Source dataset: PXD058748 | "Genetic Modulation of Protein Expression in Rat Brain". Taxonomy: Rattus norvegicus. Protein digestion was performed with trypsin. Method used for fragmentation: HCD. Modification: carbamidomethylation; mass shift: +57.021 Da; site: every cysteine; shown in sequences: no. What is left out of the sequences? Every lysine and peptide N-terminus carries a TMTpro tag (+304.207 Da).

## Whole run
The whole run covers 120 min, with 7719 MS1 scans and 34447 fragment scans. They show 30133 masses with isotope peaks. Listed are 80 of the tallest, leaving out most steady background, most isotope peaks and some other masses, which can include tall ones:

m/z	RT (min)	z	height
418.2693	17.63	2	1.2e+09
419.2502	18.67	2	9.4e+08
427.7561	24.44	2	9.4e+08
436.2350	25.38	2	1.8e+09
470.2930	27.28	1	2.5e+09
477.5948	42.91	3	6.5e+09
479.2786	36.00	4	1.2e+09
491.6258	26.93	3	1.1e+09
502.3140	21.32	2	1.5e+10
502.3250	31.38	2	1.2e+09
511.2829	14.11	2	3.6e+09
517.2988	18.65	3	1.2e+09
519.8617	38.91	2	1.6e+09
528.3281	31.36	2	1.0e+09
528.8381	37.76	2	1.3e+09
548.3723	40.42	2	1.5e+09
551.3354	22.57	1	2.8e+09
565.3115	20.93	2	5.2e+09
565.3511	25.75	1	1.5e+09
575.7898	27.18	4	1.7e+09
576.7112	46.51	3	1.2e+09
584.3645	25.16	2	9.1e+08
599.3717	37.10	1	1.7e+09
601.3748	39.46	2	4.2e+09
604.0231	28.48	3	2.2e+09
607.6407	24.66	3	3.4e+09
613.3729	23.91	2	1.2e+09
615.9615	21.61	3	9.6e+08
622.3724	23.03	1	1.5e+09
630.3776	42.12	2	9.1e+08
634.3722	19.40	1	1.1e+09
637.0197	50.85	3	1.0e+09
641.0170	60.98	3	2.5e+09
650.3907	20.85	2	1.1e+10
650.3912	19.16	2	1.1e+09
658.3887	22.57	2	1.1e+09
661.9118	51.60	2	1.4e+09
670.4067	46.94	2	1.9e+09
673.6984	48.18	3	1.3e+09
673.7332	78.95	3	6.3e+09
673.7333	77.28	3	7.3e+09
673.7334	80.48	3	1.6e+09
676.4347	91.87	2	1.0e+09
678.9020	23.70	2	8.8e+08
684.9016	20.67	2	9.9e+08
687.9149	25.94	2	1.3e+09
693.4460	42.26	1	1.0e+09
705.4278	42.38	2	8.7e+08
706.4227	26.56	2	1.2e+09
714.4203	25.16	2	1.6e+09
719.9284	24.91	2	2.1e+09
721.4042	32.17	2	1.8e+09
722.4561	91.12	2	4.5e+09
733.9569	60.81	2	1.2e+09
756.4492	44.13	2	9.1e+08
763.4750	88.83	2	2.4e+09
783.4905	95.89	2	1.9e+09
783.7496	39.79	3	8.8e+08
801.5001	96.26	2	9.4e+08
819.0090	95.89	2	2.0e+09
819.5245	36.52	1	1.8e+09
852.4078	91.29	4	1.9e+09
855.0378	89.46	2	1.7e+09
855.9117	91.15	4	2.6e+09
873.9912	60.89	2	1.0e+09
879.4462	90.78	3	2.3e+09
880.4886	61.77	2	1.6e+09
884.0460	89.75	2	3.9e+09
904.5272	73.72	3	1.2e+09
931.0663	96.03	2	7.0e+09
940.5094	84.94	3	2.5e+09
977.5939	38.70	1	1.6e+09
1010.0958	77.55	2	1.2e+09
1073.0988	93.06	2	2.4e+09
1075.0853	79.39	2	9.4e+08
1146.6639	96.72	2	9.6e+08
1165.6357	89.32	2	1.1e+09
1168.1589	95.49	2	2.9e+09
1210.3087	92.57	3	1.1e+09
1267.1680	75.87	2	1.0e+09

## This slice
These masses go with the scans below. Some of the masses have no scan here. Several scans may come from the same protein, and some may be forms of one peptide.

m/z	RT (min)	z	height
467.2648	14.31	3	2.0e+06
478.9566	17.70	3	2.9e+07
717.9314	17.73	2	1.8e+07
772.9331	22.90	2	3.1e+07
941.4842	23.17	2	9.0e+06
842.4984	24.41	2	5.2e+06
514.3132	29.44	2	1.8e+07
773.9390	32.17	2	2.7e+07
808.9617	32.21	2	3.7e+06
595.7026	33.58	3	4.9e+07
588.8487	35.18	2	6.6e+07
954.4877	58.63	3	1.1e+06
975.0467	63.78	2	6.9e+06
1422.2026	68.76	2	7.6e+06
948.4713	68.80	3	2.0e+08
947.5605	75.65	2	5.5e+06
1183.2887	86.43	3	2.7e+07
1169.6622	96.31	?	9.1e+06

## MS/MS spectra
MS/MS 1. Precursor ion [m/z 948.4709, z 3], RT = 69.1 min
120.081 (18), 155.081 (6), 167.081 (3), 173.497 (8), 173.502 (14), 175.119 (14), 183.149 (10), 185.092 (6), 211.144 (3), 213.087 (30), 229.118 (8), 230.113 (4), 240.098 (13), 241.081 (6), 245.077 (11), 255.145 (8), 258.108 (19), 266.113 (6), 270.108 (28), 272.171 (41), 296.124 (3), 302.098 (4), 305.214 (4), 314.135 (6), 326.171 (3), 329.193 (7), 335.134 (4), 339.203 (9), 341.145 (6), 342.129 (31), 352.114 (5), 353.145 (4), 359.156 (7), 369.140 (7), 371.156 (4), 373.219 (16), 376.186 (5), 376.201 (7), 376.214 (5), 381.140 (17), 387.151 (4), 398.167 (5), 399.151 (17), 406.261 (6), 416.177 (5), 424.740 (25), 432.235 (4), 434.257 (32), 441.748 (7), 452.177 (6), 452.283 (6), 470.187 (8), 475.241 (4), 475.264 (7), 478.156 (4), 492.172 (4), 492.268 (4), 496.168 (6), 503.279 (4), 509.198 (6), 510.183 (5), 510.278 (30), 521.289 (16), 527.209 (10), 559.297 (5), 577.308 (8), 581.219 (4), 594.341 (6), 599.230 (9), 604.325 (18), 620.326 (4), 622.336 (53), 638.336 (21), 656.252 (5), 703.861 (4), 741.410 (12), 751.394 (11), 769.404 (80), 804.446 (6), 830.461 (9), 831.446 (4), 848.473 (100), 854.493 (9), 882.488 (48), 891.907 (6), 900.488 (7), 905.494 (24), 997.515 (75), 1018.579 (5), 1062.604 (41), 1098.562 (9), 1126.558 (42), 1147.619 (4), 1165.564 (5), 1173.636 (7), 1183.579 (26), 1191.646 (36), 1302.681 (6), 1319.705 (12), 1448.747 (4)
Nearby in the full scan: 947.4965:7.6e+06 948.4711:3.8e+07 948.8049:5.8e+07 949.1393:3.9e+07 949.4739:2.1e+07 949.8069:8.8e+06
Assignments: 120.081 = immonium F | 155.081 = int. GP | 175.119 = y(1) | 183.149 = int. PL-CO | 185.092 = int. PD-CO | 211.144 = int. PL | 213.087 = int. PD | 229.118 = int. LD | 230.113 = int. EQ-CO | 240.098 = int. EQ-H2O | 245.077 = int. DE | 255.145 = y(2)-NH3 | 258.108 = int. EQ | 270.108 = int. GPD | 272.171 = y(2) | 302.098 = int. DEG | 305.214 = intact tag | 339.203 = int. PLQ | 342.129 = int. PDE | 369.140 = int. EQE-H2O | 373.219 = y(3) | 376.186 = int. FLD | 376.214 = y(6)^2+ | 387.151 = int. EQE | 399.151 = int. DEGP | 406.261 = a(1) | 424.740 = y(7)^2+ | 434.257 = b(1) | 470.187 = int. PDEQ | 475.264 = y(8)^2+ | 492.268 = y(4)-H2O | 503.279 = b(2)-H2O | 510.278 = y(4) | 521.289 = b(2) | 577.308 = int. PLQHT | 594.341 = a(3) | 599.230 = int. PDEQE | 604.325 = b(3)-H2O | 620.326 = y(5)-H2O | 622.336 = b(3) | 638.336 = y(5) | 741.410 = a(4) | 751.394 = b(4)-H2O | 769.404 = b(4) | 830.461 = y(7)-H2O | 831.446 = y(7)-NH3 | 848.473 = y(7) | 854.493 = a(5) | 882.488 = b(5) | 997.515 = b(6) | 1062.604 = y(9) | 1098.562 = a(7) | 1126.558 = b(7) | 1165.564 = b(8)-H2O | 1173.636 = y(10)-H2O | 1183.579 = b(8) | 1191.646 = y(10) | 1302.681 = y(11)-NH3 | 1319.705 = y(11) | 1448.747 = y(12)
Leading candidate: ESTFLDEGPDEQEITPLQHTPR - near certain, 99%

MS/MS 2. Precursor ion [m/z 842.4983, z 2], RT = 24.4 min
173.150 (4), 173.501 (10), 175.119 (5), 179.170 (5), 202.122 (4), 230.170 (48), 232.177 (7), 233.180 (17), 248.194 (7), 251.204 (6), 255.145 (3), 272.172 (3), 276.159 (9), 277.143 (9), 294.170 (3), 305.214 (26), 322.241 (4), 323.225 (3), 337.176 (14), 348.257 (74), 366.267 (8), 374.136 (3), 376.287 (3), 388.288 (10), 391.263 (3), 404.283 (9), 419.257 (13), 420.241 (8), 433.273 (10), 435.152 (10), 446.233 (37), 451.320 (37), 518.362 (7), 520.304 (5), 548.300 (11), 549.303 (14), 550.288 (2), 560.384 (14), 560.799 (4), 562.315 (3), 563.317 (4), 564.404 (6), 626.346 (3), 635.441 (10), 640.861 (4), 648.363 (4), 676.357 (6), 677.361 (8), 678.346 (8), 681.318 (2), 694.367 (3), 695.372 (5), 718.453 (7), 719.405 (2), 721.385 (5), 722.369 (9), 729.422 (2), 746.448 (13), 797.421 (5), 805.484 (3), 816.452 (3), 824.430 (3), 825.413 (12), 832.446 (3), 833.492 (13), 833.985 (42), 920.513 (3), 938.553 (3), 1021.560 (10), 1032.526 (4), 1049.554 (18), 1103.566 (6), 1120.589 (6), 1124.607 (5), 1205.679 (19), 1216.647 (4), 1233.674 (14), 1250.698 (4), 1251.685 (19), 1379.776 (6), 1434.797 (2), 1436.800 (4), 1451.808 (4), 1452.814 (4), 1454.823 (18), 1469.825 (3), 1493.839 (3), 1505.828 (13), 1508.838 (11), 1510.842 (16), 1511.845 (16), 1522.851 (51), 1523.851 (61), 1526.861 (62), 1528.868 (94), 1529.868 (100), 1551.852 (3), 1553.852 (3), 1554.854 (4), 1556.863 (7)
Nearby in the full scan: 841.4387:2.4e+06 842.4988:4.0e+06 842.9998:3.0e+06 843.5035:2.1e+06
Assignments: 305.214 = intact tag | 376.287 = a(1) | 404.283 = b(1) | 451.320 = y(1) | 560.384 = b(2) | 560.799 = b(8)^2+ | 564.404 = y(2) | 635.441 = y(3) | 640.861 = y(9)^2+ | 718.453 = a(4) | 729.422 = b(4)-NH3 | 746.448 = b(4) | 816.452 = b(5)-NH3 | 833.985 = prec-NH3^2+ | 920.513 = b(6) | 938.553 = y(6) | 1021.560 = a(7) | 1032.526 = b(7)-NH3 | 1049.554 = b(7) | 1103.566 = b(8)-NH3 | 1120.589 = b(8) | 1124.607 = y(8) | 1205.679 = a(9) | 1216.647 = b(9)-NH3 | 1233.674 = b(9)
Leading candidate: VRGESSEALK - near certain, 99%

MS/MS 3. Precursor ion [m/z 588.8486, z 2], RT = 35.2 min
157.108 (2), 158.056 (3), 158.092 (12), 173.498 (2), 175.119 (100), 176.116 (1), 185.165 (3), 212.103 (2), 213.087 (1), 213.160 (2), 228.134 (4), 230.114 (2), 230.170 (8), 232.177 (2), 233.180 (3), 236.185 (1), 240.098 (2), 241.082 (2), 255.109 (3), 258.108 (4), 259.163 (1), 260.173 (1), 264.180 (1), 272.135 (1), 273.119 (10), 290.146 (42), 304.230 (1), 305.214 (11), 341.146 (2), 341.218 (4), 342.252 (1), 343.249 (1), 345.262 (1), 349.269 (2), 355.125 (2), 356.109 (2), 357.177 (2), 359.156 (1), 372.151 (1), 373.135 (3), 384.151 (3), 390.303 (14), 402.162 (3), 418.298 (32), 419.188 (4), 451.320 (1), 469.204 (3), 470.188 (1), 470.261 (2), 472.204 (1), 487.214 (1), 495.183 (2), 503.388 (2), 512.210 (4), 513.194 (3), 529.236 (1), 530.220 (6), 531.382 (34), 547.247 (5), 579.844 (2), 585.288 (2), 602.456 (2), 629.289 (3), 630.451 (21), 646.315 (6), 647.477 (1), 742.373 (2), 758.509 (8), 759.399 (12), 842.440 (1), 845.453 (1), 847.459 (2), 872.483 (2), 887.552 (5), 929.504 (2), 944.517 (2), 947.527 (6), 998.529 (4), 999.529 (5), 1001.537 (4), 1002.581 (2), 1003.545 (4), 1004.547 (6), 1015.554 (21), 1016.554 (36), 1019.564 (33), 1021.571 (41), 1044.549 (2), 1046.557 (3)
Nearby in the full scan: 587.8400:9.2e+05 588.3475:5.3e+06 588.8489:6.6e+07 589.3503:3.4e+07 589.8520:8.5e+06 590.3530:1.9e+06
Assignments: 157.108 = y(1)-H2O | 158.092 = y(1)-NH3 | 175.119 = y(1) | 185.165 = int. LV-CO | 213.160 = int. LV | 228.134 = int. VQ | 230.114 = int. QE-CO | 240.098 = int. QE-H2O | 258.108 = int. QE | 272.135 = y(2)-H2O | 273.119 = y(2)-NH3 | 290.146 = y(2) | 305.214 = intact tag | 341.218 = int. LVQ | 355.125 = int. QED-H2O | 357.177 = int. VQE | 373.135 = int. QED | 390.303 = a(1) | 402.162 = y(3)-NH3 | 418.298 = b(1) | 419.188 = y(3) | 470.261 = int. LVQE | 472.204 = int. VQED | 503.388 = a(2) | 529.236 = y(4)-H2O | 530.220 = y(4)-NH3 | 531.382 = b(2) | 547.247 = y(4) | 579.844 = prec-H2O^2+ | 602.456 = a(3) | 629.289 = y(5)-NH3 | 630.451 = b(3) | 646.315 = y(5) | 742.373 = y(6)-NH3 | 758.509 = b(4) | 759.399 = y(6) | 887.552 = b(5) | 1002.581 = b(6)
Leading candidate: ILVQEDR - near certain, 98%

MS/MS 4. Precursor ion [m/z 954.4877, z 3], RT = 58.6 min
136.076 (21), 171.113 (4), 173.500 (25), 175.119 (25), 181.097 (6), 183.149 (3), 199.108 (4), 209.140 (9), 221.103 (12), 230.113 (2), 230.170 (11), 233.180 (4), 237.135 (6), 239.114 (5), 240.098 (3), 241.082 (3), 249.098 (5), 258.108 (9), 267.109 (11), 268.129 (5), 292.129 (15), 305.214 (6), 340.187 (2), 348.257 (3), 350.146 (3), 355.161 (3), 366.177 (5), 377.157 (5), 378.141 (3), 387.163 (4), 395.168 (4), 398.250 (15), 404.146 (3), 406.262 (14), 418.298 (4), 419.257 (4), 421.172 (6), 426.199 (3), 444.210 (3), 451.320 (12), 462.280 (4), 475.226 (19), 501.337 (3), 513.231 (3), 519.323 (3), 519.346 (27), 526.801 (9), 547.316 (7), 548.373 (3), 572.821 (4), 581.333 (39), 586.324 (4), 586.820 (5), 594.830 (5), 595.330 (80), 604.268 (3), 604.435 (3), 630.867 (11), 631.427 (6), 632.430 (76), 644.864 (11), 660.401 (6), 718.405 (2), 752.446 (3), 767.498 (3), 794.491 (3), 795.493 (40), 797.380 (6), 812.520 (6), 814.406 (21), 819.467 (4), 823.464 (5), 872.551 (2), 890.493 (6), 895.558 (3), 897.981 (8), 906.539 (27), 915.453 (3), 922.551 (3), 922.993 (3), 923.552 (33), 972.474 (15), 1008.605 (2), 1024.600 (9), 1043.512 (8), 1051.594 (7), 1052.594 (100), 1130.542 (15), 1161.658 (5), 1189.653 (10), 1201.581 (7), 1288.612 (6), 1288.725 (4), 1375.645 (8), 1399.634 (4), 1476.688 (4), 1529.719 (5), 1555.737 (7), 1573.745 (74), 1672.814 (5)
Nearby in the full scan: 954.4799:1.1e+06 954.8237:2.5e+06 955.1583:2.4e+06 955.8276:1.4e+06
Assignments: 136.076 = immonium Y | 171.113 = int. PT-CO | 175.119 = y(1) | 181.097 = int. PT-H2O | 199.108 = int. PT | 209.140 = int. HV-CO | 230.113 = int. ASA | 237.135 = int. HV | 239.114 = int. EH-CO | 240.098 = int. QE-H2O | 249.098 = int. EH-H2O | 258.108 = int. QE | 267.109 = int. EH | 292.129 = int. YQ | 305.214 = intact tag | 340.187 = int. PLE | 366.177 = int. EHV | 377.157 = int. QEH-H2O | 387.163 = y(3)-NH3 | 395.168 = int. QEH | 406.262 = b(1) | 421.172 = int. YQE | 444.210 = int. PTSSA | 475.226 = y(4) | 501.337 = b(2)-H2O | 519.346 = b(2) | 586.324 = b(7)-H2O^2+ | 586.820 = b(7)-NH3^2+ | 595.330 = b(7)^2+ | 604.268 = y(5) | 604.435 = a(3) | 632.430 = b(3) | 644.864 = b(8)^2+ | 767.498 = a(4) | 795.493 = b(4) | 797.380 = y(7)-NH3 | 814.406 = y(7) | 895.558 = a(5) | 915.453 = y(8) | 923.552 = b(5) | 972.474 = y(9) | 1024.600 = a(6) | 1043.512 = y(10) | 1052.594 = b(6) | 1130.542 = y(11) | 1161.658 = a(7) | 1189.653 = b(7) | 1201.581 = y(12) | 1288.612 = y(13) | 1288.725 = b(8) | 1375.645 = y(14) | 1476.688 = y(15) | 1555.737 = y(16)-H2O | 1573.745 = y(16) | 1672.814 = y(17)
Leading candidate: TLLYQEHVPTSSASAGTPLEANDR - near certain, 99%

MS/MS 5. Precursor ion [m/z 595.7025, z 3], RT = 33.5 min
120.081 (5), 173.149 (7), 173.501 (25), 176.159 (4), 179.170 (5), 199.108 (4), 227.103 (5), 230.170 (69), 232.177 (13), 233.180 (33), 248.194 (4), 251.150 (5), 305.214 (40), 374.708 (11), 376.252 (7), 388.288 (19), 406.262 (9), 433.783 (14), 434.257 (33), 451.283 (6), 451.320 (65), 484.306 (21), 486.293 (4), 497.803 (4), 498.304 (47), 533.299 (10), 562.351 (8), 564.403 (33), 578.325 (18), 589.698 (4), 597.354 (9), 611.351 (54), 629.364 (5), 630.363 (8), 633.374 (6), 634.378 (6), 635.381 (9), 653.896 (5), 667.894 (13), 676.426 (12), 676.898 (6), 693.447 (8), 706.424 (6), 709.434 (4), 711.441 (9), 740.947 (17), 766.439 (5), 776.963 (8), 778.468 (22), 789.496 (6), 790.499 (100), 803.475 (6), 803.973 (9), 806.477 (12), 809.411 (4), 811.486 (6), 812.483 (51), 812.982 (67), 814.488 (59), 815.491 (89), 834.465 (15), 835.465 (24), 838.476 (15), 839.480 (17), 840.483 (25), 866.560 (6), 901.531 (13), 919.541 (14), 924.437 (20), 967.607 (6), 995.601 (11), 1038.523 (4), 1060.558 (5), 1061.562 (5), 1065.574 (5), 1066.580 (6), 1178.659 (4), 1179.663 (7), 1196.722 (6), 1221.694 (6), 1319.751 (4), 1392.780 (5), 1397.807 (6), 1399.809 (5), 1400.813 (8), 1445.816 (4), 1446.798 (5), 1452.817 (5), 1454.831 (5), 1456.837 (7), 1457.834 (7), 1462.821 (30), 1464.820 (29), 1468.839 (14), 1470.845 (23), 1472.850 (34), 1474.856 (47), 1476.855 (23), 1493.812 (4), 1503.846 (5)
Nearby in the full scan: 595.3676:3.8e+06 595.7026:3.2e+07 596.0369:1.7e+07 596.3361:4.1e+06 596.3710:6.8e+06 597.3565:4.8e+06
Assignments: 305.214 = intact tag | 406.262 = a(1) | 433.783 = b(2)^2+ | 434.257 = b(1) | 451.283 = y(6)^3+ | 451.320 = y(1) | 498.304 = b(3)^2+ | 564.403 = y(2) | 589.698 = prec-H2O^3+ | 611.351 = b(5)^2+ | 667.894 = b(6)^2+ | 676.426 = y(6)^2+ | 693.447 = y(3) | 790.499 = y(4) | 866.560 = b(2) | 901.531 = y(5)-H2O | 919.541 = y(5) | 967.607 = a(3) | 995.601 = b(3) | 1221.694 = b(5)
Leading candidate: EKEPELK - near certain, 99%

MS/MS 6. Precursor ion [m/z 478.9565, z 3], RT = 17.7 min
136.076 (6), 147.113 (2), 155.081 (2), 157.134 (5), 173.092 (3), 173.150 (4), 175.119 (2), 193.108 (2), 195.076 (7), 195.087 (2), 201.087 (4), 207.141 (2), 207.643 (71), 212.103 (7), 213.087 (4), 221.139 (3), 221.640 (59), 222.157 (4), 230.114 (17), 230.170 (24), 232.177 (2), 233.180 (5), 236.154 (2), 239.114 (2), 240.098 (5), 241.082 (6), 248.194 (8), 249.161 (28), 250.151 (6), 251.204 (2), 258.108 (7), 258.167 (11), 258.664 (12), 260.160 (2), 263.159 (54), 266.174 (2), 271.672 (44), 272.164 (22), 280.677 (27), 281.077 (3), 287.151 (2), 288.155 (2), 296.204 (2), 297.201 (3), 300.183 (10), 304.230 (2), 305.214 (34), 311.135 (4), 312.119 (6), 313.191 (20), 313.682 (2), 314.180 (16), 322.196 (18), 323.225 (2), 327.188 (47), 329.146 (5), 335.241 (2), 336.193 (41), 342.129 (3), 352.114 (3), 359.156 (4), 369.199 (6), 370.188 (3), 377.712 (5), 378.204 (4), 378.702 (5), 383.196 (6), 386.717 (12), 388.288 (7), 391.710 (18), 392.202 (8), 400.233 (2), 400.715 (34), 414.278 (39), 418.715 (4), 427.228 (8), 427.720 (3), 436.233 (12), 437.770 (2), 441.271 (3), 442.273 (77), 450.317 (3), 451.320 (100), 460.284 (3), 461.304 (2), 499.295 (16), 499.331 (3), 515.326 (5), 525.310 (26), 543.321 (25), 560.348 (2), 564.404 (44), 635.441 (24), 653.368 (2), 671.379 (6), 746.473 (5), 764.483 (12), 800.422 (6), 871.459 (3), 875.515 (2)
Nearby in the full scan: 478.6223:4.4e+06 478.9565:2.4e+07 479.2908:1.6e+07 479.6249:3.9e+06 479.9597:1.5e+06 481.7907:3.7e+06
Assignments: 173.092 = int. EA-CO | 201.087 = int. EA | 212.103 = int. TQ-H2O | 221.640 = b(1)^2+ | 230.114 = int. TQ | 240.098 = int. QE-H2O | 258.108 = int. QE | 263.159 = b(2)-H2O^2+ | 272.164 = b(2)^2+ | 305.214 = intact tag | 311.135 = int. QEA-H2O | 327.188 = b(3)-H2O^2+ | 329.146 = int. QEA | 336.193 = b(3)^2+ | 359.156 = int. TQE | 391.710 = b(4)-H2O^2+ | 392.202 = b(4)-NH3^2+ | 400.715 = b(4)^2+ | 414.278 = a(1) | 427.228 = b(5)-H2O^2+ | 427.720 = b(5)-NH3^2+ | 436.233 = b(5)^2+ | 437.770 = y(5)-H2O^2+ | 442.273 = b(1) | 451.320 = y(1) | 515.326 = a(2) | 525.310 = b(2)-H2O | 543.321 = b(2) | 564.404 = y(2) | 635.441 = y(3) | 653.368 = b(3)-H2O | 671.379 = b(3) | 746.473 = y(4)-H2O | 764.483 = y(4) | 800.422 = b(4) | 871.459 = b(5) | 875.515 = y(5)-NH3
Leading candidate: HTQEALK - near certain, 99%

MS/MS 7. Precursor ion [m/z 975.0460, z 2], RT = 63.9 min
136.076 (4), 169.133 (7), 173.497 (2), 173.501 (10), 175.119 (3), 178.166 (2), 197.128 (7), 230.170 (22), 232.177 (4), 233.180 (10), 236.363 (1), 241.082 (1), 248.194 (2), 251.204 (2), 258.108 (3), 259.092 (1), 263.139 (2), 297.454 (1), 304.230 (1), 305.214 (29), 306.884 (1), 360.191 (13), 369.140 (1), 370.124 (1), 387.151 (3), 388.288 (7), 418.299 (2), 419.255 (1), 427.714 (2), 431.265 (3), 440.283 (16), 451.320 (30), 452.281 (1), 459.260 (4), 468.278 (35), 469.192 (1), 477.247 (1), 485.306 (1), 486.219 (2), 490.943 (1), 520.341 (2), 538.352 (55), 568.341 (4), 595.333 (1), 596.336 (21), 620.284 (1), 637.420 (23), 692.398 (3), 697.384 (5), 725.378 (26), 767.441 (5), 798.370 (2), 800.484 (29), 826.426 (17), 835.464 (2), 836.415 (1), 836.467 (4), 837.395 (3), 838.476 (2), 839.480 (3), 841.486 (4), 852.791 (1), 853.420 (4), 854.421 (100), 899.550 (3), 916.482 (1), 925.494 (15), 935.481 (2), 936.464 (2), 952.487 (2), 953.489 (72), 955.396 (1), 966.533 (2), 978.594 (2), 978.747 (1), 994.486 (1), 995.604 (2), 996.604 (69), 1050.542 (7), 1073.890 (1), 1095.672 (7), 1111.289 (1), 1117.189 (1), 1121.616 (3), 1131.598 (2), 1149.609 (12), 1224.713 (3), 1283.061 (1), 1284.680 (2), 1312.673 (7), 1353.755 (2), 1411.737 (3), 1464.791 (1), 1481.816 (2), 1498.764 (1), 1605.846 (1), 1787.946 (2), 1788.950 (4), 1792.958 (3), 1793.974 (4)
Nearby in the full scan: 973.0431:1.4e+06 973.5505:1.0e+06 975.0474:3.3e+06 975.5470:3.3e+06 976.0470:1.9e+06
Assignments: 136.076 = immonium Y | 169.133 = int. VP-CO | 197.128 = int. VP | 241.082 = int. EE-H2O | 258.108 = int. QE | 259.092 = int. EE | 263.139 = int. VY | 305.214 = intact tag | 360.191 = int. PVY | 369.140 = int. QEE-H2O | 387.151 = int. QEE | 440.283 = a(1) | 451.320 = y(1) | 459.260 = int. VPVY | 468.278 = b(1) | 486.219 = int. QEEV | 520.341 = y(2)-H2O | 538.352 = y(2) | 568.341 = a(2) | 596.336 = b(2) | 637.420 = y(3) | 697.384 = a(3) | 725.378 = b(3) | 800.484 = y(4) | 826.426 = a(4) | 836.415 = b(4)-H2O | 837.395 = b(4)-NH3 | 854.421 = b(4) | 899.550 = y(5) | 925.494 = a(5) | 935.481 = b(5)-H2O | 936.464 = b(5)-NH3 | 953.489 = b(5) | 966.533 = prec-NH3^2+ | 978.594 = y(6)-H2O | 996.604 = y(6) | 1050.542 = b(6) | 1095.672 = y(7) | 1121.616 = a(7) | 1131.598 = b(7)-H2O | 1149.609 = b(7) | 1224.713 = y(8) | 1284.680 = a(8) | 1312.673 = b(8) | 1353.755 = y(9) | 1411.737 = b(9) | 1464.791 = y(10)-NH3 | 1481.816 = y(10) | 1498.764 = b(10)
Leading candidate: YQEEVPVYVSK - near certain, 99%

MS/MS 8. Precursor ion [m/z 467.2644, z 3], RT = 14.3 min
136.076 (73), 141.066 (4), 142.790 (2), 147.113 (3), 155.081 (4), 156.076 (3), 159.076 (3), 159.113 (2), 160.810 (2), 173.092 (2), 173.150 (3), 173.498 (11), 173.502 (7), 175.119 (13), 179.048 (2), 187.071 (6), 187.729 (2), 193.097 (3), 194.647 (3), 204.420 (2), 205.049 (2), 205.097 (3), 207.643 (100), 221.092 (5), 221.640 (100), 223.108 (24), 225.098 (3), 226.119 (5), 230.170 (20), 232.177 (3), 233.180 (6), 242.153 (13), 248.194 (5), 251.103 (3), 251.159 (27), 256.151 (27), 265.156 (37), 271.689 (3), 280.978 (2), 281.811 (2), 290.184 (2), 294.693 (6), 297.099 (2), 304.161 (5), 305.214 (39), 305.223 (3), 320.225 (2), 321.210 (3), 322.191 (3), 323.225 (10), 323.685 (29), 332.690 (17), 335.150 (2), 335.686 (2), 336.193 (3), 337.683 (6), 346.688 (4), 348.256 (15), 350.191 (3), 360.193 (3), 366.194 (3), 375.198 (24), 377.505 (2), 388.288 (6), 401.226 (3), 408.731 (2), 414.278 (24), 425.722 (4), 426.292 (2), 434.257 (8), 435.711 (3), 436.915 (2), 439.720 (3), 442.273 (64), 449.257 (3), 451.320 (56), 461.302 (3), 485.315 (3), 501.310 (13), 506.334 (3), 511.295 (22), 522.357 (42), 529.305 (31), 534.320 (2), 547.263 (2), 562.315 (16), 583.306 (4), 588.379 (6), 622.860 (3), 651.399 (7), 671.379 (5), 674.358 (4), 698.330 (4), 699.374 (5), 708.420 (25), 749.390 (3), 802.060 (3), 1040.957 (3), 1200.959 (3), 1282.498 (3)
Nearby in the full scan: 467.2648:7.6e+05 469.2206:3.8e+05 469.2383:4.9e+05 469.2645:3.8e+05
Assignments: 136.076 = immonium Y | 159.076 = int. GE-CO | 187.071 = int. GE | 193.097 = int. YG-CO | 221.092 = int. YG | 221.640 = b(1)^2+ | 223.108 = int. SY-CO | 251.103 = int. SY | 256.151 = b(2)-H2O^2+ | 265.156 = b(2)^2+ | 305.214 = intact tag | 337.683 = b(3)-H2O^2+ | 346.688 = b(3)^2+ | 366.194 = b(4)-H2O^2+ | 375.198 = b(4)^2+ | 414.278 = a(1) | 439.720 = b(5)^2+ | 442.273 = b(1) | 451.320 = y(1) | 501.310 = a(2) | 511.295 = b(2)-H2O | 522.357 = y(2) | 529.305 = b(2) | 651.399 = y(3) | 674.358 = b(3)-H2O | 708.420 = y(4) | 749.390 = b(4)
Leading candidate: HSYGEAK - near certain, 98%

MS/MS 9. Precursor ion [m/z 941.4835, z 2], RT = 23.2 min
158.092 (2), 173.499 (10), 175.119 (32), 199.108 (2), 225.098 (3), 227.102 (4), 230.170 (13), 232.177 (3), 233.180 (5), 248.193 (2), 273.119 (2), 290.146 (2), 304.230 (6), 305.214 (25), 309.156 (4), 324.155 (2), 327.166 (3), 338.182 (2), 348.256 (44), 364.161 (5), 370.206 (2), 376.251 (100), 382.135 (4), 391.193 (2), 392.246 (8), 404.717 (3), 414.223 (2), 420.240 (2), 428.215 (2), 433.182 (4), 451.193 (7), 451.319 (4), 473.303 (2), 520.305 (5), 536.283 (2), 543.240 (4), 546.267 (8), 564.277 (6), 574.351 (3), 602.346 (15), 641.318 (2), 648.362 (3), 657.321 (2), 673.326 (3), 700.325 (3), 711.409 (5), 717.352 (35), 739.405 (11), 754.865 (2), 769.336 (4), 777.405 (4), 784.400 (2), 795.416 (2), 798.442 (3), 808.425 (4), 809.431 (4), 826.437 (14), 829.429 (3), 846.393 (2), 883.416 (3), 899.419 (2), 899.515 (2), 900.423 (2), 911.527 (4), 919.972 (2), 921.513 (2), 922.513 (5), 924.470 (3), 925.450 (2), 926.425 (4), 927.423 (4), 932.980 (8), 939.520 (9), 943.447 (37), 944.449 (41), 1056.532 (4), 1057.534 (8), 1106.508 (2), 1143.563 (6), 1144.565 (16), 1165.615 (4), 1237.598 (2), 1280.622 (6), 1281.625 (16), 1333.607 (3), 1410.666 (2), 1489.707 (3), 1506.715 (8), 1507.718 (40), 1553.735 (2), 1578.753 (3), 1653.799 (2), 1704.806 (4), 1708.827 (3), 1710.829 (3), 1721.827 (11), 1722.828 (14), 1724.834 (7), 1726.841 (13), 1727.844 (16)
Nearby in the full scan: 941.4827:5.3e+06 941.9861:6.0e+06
Assignments: 158.092 = y(1)-NH3 | 175.119 = y(1) | 199.108 = int. PT | 225.098 = int. HS | 227.102 = int. PE | 273.119 = y(2)-NH3 | 290.146 = y(2) | 305.214 = intact tag | 309.156 = int. PTQ-H2O | 324.155 = int. PEP | 327.166 = int. PTQ | 338.182 = int. HSI | 348.256 = a(1) | 364.161 = int. PEH | 376.251 = b(1) | 391.193 = y(3) | 428.215 = int. PTQT | 451.193 = int. PEHS | 473.303 = b(2) | 543.240 = int. PTQTD | 564.277 = int. PEHSI | 574.351 = a(3) | 602.346 = b(3) | 700.325 = y(6)-NH3 | 711.409 = a(4) | 717.352 = y(6) | 739.405 = b(4) | 798.442 = a(5) | 808.425 = b(5)-H2O | 809.431 = b(5)-H2O iso1 | 826.437 = b(5) | 846.393 = y(7) | 911.527 = a(6) | 921.513 = b(6)-H2O | 926.425 = y(8)-NH3 | 927.423 = y(8)-NH3 iso1 | 939.520 = b(6) | 943.447 = y(8) | 944.449 = y(8) iso1 | 1056.532 = y(9) | 1143.563 = y(10) | 1165.615 = b(8) | 1280.622 = y(11) | 1506.715 = y(13)
Leading candidate: APEHSIPEPTQTDR - near certain, 99%

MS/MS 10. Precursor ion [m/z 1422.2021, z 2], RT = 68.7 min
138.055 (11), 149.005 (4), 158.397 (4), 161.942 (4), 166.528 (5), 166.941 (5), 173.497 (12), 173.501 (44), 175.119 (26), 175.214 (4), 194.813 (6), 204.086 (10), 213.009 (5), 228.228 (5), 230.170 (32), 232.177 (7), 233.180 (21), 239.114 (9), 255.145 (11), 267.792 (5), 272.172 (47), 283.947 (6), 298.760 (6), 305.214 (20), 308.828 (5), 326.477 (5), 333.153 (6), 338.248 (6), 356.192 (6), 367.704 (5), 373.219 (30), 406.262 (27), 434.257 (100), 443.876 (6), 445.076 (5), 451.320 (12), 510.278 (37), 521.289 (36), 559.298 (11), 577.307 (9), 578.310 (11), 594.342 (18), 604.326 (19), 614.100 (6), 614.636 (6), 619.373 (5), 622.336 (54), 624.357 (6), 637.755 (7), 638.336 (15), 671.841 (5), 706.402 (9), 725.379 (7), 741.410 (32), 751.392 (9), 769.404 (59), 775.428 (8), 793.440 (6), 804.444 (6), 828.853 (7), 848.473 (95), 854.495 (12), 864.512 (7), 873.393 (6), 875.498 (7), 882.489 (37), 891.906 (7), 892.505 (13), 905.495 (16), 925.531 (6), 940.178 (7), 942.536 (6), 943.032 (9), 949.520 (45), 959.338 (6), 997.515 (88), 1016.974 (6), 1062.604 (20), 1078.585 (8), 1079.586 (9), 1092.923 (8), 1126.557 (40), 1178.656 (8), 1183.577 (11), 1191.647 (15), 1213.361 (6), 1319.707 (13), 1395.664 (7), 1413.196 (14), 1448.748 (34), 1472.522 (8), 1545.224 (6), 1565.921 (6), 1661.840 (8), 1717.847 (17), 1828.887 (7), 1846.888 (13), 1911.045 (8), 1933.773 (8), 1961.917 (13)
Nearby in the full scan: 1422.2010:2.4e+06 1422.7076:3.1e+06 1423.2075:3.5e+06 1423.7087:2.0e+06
Same neutral mass as scan 1, in a different charge state and at about the same time. Recurring here: that scan's y(3), y(4), y(5), y(7), y(9), y(10), y(11) and y(12).
Assignments: 175.119 = y(1) | 239.114 = int. HT | 255.145 = y(2)-NH3 | 272.172 = y(2) | 305.214 = intact tag | 356.192 = y(3)-NH3 | 373.219 = y(3) | 406.262 = a(1) | 434.257 = b(1) | 510.278 = y(4) | 521.289 = b(2) | 577.307 = int. PLQHT | 594.342 = a(3) | 604.326 = b(3)-H2O | 622.336 = b(3) | 638.336 = y(5) | 741.410 = a(4) | 751.392 = b(4)-H2O | 769.404 = b(4) | 848.473 = y(7) | 854.495 = a(5) | 882.489 = b(5) | 949.520 = y(8) | 997.515 = b(6) | 1062.604 = y(9) | 1126.557 = b(7) | 1183.577 = b(8) | 1191.647 = y(10) | 1319.707 = y(11) | 1395.664 = b(10) | 1413.196 = prec-H2O^2+ | 1448.748 = y(12) | 1717.847 = y(15) | 1828.887 = y(16)-H2O | 1846.888 = y(16) | 1961.917 = y(17)
Leading candidate: ESTFLDEGPDEQEITPLQHTPR - near certain, 99%

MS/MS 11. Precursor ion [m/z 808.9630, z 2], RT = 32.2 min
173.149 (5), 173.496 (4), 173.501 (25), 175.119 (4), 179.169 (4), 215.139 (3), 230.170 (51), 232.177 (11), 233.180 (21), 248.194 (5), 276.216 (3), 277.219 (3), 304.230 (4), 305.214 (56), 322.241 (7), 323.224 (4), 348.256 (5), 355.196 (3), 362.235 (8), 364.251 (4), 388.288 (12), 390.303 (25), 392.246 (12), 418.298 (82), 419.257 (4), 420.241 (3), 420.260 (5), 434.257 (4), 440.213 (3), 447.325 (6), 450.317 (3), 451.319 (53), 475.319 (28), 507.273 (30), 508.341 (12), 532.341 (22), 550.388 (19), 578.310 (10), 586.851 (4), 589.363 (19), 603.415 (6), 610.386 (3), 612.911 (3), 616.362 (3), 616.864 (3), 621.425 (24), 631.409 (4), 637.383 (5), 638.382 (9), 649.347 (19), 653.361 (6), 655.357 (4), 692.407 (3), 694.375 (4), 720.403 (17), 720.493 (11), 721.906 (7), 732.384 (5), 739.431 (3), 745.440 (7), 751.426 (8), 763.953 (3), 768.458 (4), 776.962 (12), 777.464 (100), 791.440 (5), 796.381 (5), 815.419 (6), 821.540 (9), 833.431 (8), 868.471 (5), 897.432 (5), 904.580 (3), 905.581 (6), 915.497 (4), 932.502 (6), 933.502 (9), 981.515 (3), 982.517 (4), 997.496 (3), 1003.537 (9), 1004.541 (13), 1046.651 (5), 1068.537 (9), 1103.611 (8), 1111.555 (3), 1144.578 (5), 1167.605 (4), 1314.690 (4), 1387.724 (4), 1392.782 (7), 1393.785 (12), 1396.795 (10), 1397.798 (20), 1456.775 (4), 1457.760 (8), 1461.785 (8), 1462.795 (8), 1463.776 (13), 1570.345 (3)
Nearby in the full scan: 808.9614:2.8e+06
Assignments: 305.214 = intact tag | 364.251 = a(1) | 392.246 = b(1) | 451.319 = y(1) | 507.273 = b(2) | 550.388 = y(2) | 578.310 = b(3) | 603.415 = y(3)-H2O | 621.425 = y(3) | 649.347 = b(4) | 720.493 = y(4) | 732.384 = b(5)-CH4SO | 776.962 = prec-CH4SO^2+ | 796.381 = b(5) | 821.540 = y(5) | 833.431 = b(6)-CH4SO | 897.432 = b(6) | 904.580 = y(6)-CH4SO | 932.502 = b(7)-CH4SO | 1003.537 = b(8)-CH4SO | 1046.651 = y(8)-CH4SO
Leading candidate: SDAAM(ox)TVAVK - near certain, 99%

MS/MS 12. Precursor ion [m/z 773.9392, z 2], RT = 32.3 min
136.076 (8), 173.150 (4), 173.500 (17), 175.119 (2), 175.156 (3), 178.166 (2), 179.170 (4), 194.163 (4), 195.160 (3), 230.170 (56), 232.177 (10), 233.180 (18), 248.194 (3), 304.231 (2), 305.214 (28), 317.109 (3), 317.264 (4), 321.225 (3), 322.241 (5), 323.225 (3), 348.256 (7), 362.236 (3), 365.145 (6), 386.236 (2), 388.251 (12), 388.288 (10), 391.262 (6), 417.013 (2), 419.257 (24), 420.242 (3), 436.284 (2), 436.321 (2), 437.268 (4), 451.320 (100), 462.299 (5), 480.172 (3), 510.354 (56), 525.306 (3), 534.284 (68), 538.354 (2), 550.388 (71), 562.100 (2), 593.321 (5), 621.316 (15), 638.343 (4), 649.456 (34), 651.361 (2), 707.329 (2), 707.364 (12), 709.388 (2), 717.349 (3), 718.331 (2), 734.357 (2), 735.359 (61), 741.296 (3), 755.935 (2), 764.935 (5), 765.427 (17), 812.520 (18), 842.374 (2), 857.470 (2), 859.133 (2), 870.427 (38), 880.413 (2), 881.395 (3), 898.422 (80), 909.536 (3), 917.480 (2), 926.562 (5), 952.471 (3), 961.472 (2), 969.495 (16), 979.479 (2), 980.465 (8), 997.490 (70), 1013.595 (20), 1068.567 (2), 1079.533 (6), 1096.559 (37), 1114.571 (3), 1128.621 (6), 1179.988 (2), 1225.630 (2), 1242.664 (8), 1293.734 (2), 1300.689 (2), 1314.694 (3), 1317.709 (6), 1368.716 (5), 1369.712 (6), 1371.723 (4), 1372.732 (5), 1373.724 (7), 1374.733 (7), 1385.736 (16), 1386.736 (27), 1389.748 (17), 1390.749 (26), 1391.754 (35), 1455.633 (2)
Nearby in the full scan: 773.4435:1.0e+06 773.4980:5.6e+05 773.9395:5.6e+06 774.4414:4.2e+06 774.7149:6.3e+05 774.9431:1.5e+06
Assignments: 136.076 = immonium Y | 305.214 = intact tag | 317.109 = int. DSN | 365.145 = int. SNY | 391.262 = a(1) | 419.257 = b(1) | 451.320 = y(1) | 480.172 = int. DSNY | 534.284 = b(2) | 550.388 = y(2) | 593.321 = a(3) | 621.316 = b(3) | 649.456 = y(3) | 707.364 = a(4) | 717.349 = b(4)-H2O | 718.331 = b(4)-NH3 | 735.359 = b(4) | 764.935 = prec-H2O^2+ | 765.427 = prec-NH3^2+ | 812.520 = y(4) | 870.427 = a(5) | 880.413 = b(5)-H2O | 881.395 = b(5)-NH3 | 898.422 = b(5) | 909.536 = y(5)-NH3 | 926.562 = y(5) | 969.495 = a(6) | 979.479 = b(6)-H2O | 980.465 = b(6)-NH3 | 997.490 = b(6) | 1013.595 = y(6) | 1068.567 = a(7) | 1079.533 = b(7)-NH3 | 1096.559 = b(7) | 1128.621 = y(7)
Leading candidate: NDSNYVVK - near certain, 99%

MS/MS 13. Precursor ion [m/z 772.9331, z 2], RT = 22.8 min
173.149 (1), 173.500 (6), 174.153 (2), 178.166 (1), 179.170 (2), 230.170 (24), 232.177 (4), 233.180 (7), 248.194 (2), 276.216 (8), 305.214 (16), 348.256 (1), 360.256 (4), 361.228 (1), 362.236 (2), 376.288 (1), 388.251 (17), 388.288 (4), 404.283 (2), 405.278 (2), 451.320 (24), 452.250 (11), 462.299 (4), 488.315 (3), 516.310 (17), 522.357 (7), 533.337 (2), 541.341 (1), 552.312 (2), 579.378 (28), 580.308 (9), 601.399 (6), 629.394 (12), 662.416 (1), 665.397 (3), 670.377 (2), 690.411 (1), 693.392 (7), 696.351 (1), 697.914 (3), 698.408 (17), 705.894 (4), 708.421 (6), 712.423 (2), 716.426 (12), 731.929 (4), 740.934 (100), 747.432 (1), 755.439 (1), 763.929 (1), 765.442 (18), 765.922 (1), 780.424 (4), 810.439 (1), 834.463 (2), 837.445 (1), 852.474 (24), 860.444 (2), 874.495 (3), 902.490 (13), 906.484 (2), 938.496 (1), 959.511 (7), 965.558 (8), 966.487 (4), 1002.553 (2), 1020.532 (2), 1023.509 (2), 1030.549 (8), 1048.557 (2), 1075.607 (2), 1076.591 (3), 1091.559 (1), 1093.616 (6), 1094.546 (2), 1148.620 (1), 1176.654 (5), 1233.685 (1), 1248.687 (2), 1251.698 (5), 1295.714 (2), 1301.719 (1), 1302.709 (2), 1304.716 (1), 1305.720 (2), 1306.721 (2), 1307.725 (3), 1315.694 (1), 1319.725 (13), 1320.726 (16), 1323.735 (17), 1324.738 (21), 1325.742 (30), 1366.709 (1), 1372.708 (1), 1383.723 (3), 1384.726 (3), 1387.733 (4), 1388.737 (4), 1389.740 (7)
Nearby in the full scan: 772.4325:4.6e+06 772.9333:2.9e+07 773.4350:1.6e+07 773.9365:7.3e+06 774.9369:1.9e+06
Assignments: 305.214 = intact tag | 451.320 = y(1) | 452.250 = b(1) | 516.310 = b(2)-CH4SO | 522.357 = y(2) | 552.312 = a(2) | 579.378 = y(3) | 580.308 = b(2) | 629.394 = b(3)-CH4SO | 665.397 = a(3) | 690.411 = y(4)-H2O | 693.392 = b(3) | 708.421 = y(4) | 716.426 = b(4)-CH4SO | 740.934 = prec-CH4SO^2+ | 747.432 = y(5)-H2O | 763.929 = prec-H2O^2+ | 765.442 = y(5) | 780.424 = b(4) | 834.463 = y(6)-H2O | 837.445 = b(5) | 852.474 = y(6) | 902.490 = b(6)-CH4SO | 938.496 = a(6) | 959.511 = b(7)-CH4SO | 965.558 = y(7) | 966.487 = b(6) | 1023.509 = b(7) | 1030.549 = b(8)-CH4SO | 1075.607 = y(8)-H2O | 1076.591 = y(8)-NH3 | 1093.616 = y(8) | 1094.546 = b(8)
Leading candidate: M(ox)QLSGEGAK - near certain, 99%

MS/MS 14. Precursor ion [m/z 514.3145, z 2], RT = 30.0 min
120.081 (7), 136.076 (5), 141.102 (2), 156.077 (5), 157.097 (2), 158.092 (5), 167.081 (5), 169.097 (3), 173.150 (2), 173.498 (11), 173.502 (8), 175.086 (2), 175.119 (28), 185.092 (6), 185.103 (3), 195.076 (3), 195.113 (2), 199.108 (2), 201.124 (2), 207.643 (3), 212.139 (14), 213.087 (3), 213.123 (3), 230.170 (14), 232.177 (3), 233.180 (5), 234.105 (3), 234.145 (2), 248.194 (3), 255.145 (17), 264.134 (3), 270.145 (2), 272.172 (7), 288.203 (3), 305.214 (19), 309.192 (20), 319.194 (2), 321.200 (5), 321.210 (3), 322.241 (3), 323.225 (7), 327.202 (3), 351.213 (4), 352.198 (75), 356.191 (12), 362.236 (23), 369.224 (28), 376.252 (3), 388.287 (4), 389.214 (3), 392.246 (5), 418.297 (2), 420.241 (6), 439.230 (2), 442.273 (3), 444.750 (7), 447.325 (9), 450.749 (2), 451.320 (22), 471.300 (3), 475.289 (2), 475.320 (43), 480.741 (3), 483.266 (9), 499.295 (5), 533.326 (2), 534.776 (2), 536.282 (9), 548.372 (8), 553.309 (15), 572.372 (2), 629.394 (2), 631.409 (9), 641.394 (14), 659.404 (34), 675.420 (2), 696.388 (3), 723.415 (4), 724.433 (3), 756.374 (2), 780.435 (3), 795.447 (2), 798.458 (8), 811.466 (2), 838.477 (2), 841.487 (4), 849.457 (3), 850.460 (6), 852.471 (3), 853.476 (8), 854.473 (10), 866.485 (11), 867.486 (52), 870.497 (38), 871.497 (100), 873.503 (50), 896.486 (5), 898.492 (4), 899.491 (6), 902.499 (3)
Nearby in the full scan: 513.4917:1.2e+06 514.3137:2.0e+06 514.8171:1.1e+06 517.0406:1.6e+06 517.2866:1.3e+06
Assignments: 158.092 = y(1)-NH3 | 175.119 = y(1) | 255.145 = y(2)-NH3 | 272.172 = y(2) | 305.214 = intact tag | 351.213 = y(3)-H2O | 352.198 = y(3)-NH3 | 362.236 = b(1) | 369.224 = y(3) | 439.230 = y(4)-NH3 | 447.325 = a(2) | 475.320 = b(2) | 536.282 = y(5)-NH3 | 553.309 = y(5) | 572.372 = b(3) | 631.409 = a(4) | 641.394 = b(4)-H2O | 659.404 = b(4)
Leading candidate: GLPSPPR - long shot, 35%; alternatively GLSPPPR - long shot, 10%

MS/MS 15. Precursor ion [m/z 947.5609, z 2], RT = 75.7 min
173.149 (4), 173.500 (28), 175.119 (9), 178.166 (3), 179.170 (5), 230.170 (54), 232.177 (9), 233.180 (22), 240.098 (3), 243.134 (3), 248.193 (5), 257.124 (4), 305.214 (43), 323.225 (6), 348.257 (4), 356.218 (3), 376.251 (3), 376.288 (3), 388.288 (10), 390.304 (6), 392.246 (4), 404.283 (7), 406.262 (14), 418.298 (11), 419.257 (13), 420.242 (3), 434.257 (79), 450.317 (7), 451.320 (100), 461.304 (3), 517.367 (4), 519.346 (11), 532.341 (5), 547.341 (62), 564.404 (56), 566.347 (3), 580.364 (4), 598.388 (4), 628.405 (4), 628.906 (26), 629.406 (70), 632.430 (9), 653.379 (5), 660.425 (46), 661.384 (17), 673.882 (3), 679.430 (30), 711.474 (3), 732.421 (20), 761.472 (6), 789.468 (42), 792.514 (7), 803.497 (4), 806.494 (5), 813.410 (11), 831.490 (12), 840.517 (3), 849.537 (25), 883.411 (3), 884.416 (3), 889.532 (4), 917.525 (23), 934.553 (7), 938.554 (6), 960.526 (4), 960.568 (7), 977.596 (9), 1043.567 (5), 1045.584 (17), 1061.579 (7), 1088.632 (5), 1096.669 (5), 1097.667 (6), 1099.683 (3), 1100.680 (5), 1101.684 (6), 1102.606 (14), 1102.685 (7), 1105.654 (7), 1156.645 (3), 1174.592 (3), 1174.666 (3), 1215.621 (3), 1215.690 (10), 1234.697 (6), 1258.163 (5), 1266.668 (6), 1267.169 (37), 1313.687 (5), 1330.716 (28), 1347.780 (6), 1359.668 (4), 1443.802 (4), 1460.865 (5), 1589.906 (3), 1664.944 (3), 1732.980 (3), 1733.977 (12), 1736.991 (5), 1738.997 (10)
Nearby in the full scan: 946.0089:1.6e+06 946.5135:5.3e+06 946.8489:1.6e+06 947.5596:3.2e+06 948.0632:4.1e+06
Assignments: 243.134 = int. LE | 257.124 = int. QQ | 305.214 = intact tag | 356.218 = int. LLE | 406.262 = a(1) | 434.257 = b(1) | 451.320 = y(1) | 519.346 = a(2) | 547.341 = b(2) | 564.404 = y(2) | 632.430 = a(3) | 660.425 = b(3) | 679.430 = y(3) | 761.472 = a(4) | 789.468 = b(4) | 792.514 = y(4) | 849.537 = y(5) | 889.532 = a(5) | 917.525 = b(5) | 938.554 = prec-H2O^2+ | 960.568 = y(6)-NH3 | 977.596 = y(6) | 1045.584 = b(6) | 1088.632 = y(7)-NH3 | 1102.606 = b(7) | 1105.654 = y(7) | 1215.690 = b(8) | 1234.697 = y(8) | 1313.687 = b(9)-NH3 | 1330.716 = b(9) | 1347.780 = y(9) | 1443.802 = b(10) | 1460.865 = y(10)
Leading candidate: ELLEQQGIDIK - near certain, 99%

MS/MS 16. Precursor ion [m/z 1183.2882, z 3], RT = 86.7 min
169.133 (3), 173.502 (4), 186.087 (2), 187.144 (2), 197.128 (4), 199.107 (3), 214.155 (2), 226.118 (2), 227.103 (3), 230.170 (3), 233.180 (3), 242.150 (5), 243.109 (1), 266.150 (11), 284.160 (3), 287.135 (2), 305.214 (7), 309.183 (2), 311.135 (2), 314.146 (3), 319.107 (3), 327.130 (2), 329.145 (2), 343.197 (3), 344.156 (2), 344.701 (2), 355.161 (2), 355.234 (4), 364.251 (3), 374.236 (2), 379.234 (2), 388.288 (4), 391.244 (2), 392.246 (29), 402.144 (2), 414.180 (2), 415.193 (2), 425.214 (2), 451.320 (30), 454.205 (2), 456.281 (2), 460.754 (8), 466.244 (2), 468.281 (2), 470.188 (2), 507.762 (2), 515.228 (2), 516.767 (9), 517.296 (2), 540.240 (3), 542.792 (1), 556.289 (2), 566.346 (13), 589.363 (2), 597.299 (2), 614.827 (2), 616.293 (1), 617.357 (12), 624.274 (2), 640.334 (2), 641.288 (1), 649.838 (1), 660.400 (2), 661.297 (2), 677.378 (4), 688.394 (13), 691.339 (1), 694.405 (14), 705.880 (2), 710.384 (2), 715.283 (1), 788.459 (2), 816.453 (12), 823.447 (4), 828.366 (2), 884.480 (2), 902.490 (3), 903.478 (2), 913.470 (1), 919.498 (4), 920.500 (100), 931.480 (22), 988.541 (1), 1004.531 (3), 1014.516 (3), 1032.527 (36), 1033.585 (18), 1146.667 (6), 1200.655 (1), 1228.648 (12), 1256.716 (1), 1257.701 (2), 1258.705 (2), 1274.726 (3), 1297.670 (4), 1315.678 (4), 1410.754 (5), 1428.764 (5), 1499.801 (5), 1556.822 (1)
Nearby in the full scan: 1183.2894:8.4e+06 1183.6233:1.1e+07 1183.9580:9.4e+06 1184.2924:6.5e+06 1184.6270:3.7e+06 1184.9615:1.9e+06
Assignments: 169.133 = int. PV-CO | 186.087 = int. GQ | 197.128 = int. PV | 199.107 = int. TP | 214.155 = int. IQ-CO | 226.118 = int. PQ | 227.103 = int. PE | 242.150 = int. IQ | 243.109 = int. GGQ | 266.150 = int. PVS-H2O | 284.160 = int. PVS | 287.135 = int. GQT | 305.214 = intact tag | 314.146 = int. AGGQ | 319.107 = int. TGC | 343.197 = int. TIQ | 344.156 = int. GGQT | 355.161 = int. PEQ | 355.234 = int. IQL | 364.251 = a(1) | 392.246 = b(1) | 425.214 = int. PQAQ | 451.320 = y(1) | 456.281 = int. TIQL | 460.754 = y(5)^2+ | 468.281 = int. PVSIA | 470.188 = int. PEQD | 517.296 = y(6)^2+ | 540.240 = int. PQAQD | 566.346 = y(2) | 589.363 = a(3) | 617.357 = b(3) | 641.288 = int. PQAQDT | 660.400 = a(4) | 677.378 = y(3)-NH3 | 688.394 = b(4) | 694.405 = y(3) | 788.459 = a(5) | 816.453 = b(5) | 823.447 = y(4) | 902.490 = y(5)-H2O | 903.478 = y(5)-NH3 | 913.470 = b(6)-H2O | 920.500 = y(5) | 931.480 = b(6) | 1004.531 = a(7) | 1014.516 = b(7)-H2O | 1032.527 = b(7) | 1033.585 = y(6) | 1146.667 = y(7) | 1200.655 = a(9) | 1228.648 = b(9) | 1256.716 = y(8)-H2O | 1257.701 = y(8)-NH3 | 1258.705 = y(8)-NH3 iso1 | 1274.726 = y(8) | 1297.670 = b(10)-H2O | 1315.678 = b(10) | 1410.754 = b(11)-H2O | 1428.764 = b(11) | 1499.801 = b(12) | 1556.822 = b(13)
Leading candidate: SPQAQDTPVSIAGGQTGCTIQLLPEQDK - near certain, 99%

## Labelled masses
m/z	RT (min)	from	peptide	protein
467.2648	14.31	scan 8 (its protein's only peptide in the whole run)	HSYGEAK	Mprip (rests on one peptide)
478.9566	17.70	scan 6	HTQEALK	Map1a
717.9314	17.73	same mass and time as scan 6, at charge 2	HTQEALK	Map1a
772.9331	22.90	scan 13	M(ox)QLSGEGAK	Slc25a11
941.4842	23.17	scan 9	APEHSIPEPTQTDR	Map1a
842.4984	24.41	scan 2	VRGESSEALK	Map1a
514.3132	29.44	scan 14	GLPSPPR (only a guess)	-
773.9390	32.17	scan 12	NDSNYVVK	Kit
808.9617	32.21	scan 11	SDAAM(ox)TVAVK	Kit
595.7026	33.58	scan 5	EKEPELK	Map1a
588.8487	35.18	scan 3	ILVQEDR	Map1a
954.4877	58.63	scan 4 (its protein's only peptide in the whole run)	TLLYQEHVPTSSASAGTPLEANDR	Wnk2 (rests on one peptide)
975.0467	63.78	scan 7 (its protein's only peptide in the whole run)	YQEEVPVYVSK	Zw10 (rests on one peptide)
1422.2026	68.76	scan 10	ESTFLDEGPDEQEITPLQHTPR	Map1a
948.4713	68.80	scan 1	ESTFLDEGPDEQEITPLQHTPR	Map1a
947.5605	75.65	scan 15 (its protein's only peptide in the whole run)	ELLEQQGIDIK	Kinesin-like protein (A6HG97) (rests on one peptide)
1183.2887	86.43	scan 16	SPQAQDTPVSIAGGQTGCTIQLLPEQDK	a variant or close relative of Map1a
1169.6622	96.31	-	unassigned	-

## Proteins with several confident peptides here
- Scans 1, 2, 3, 5, 6, 9, 10 and 16: 7 peptides of Microtubule-associated protein 1A (Map1a, P34926) or of its close relatives.
- Scans 11 and 12: 2 peptides of Mast/stem cell growth factor receptor (Kit, Q63116). These scans cover residues 616-625 and 820-827 of its 978 residues.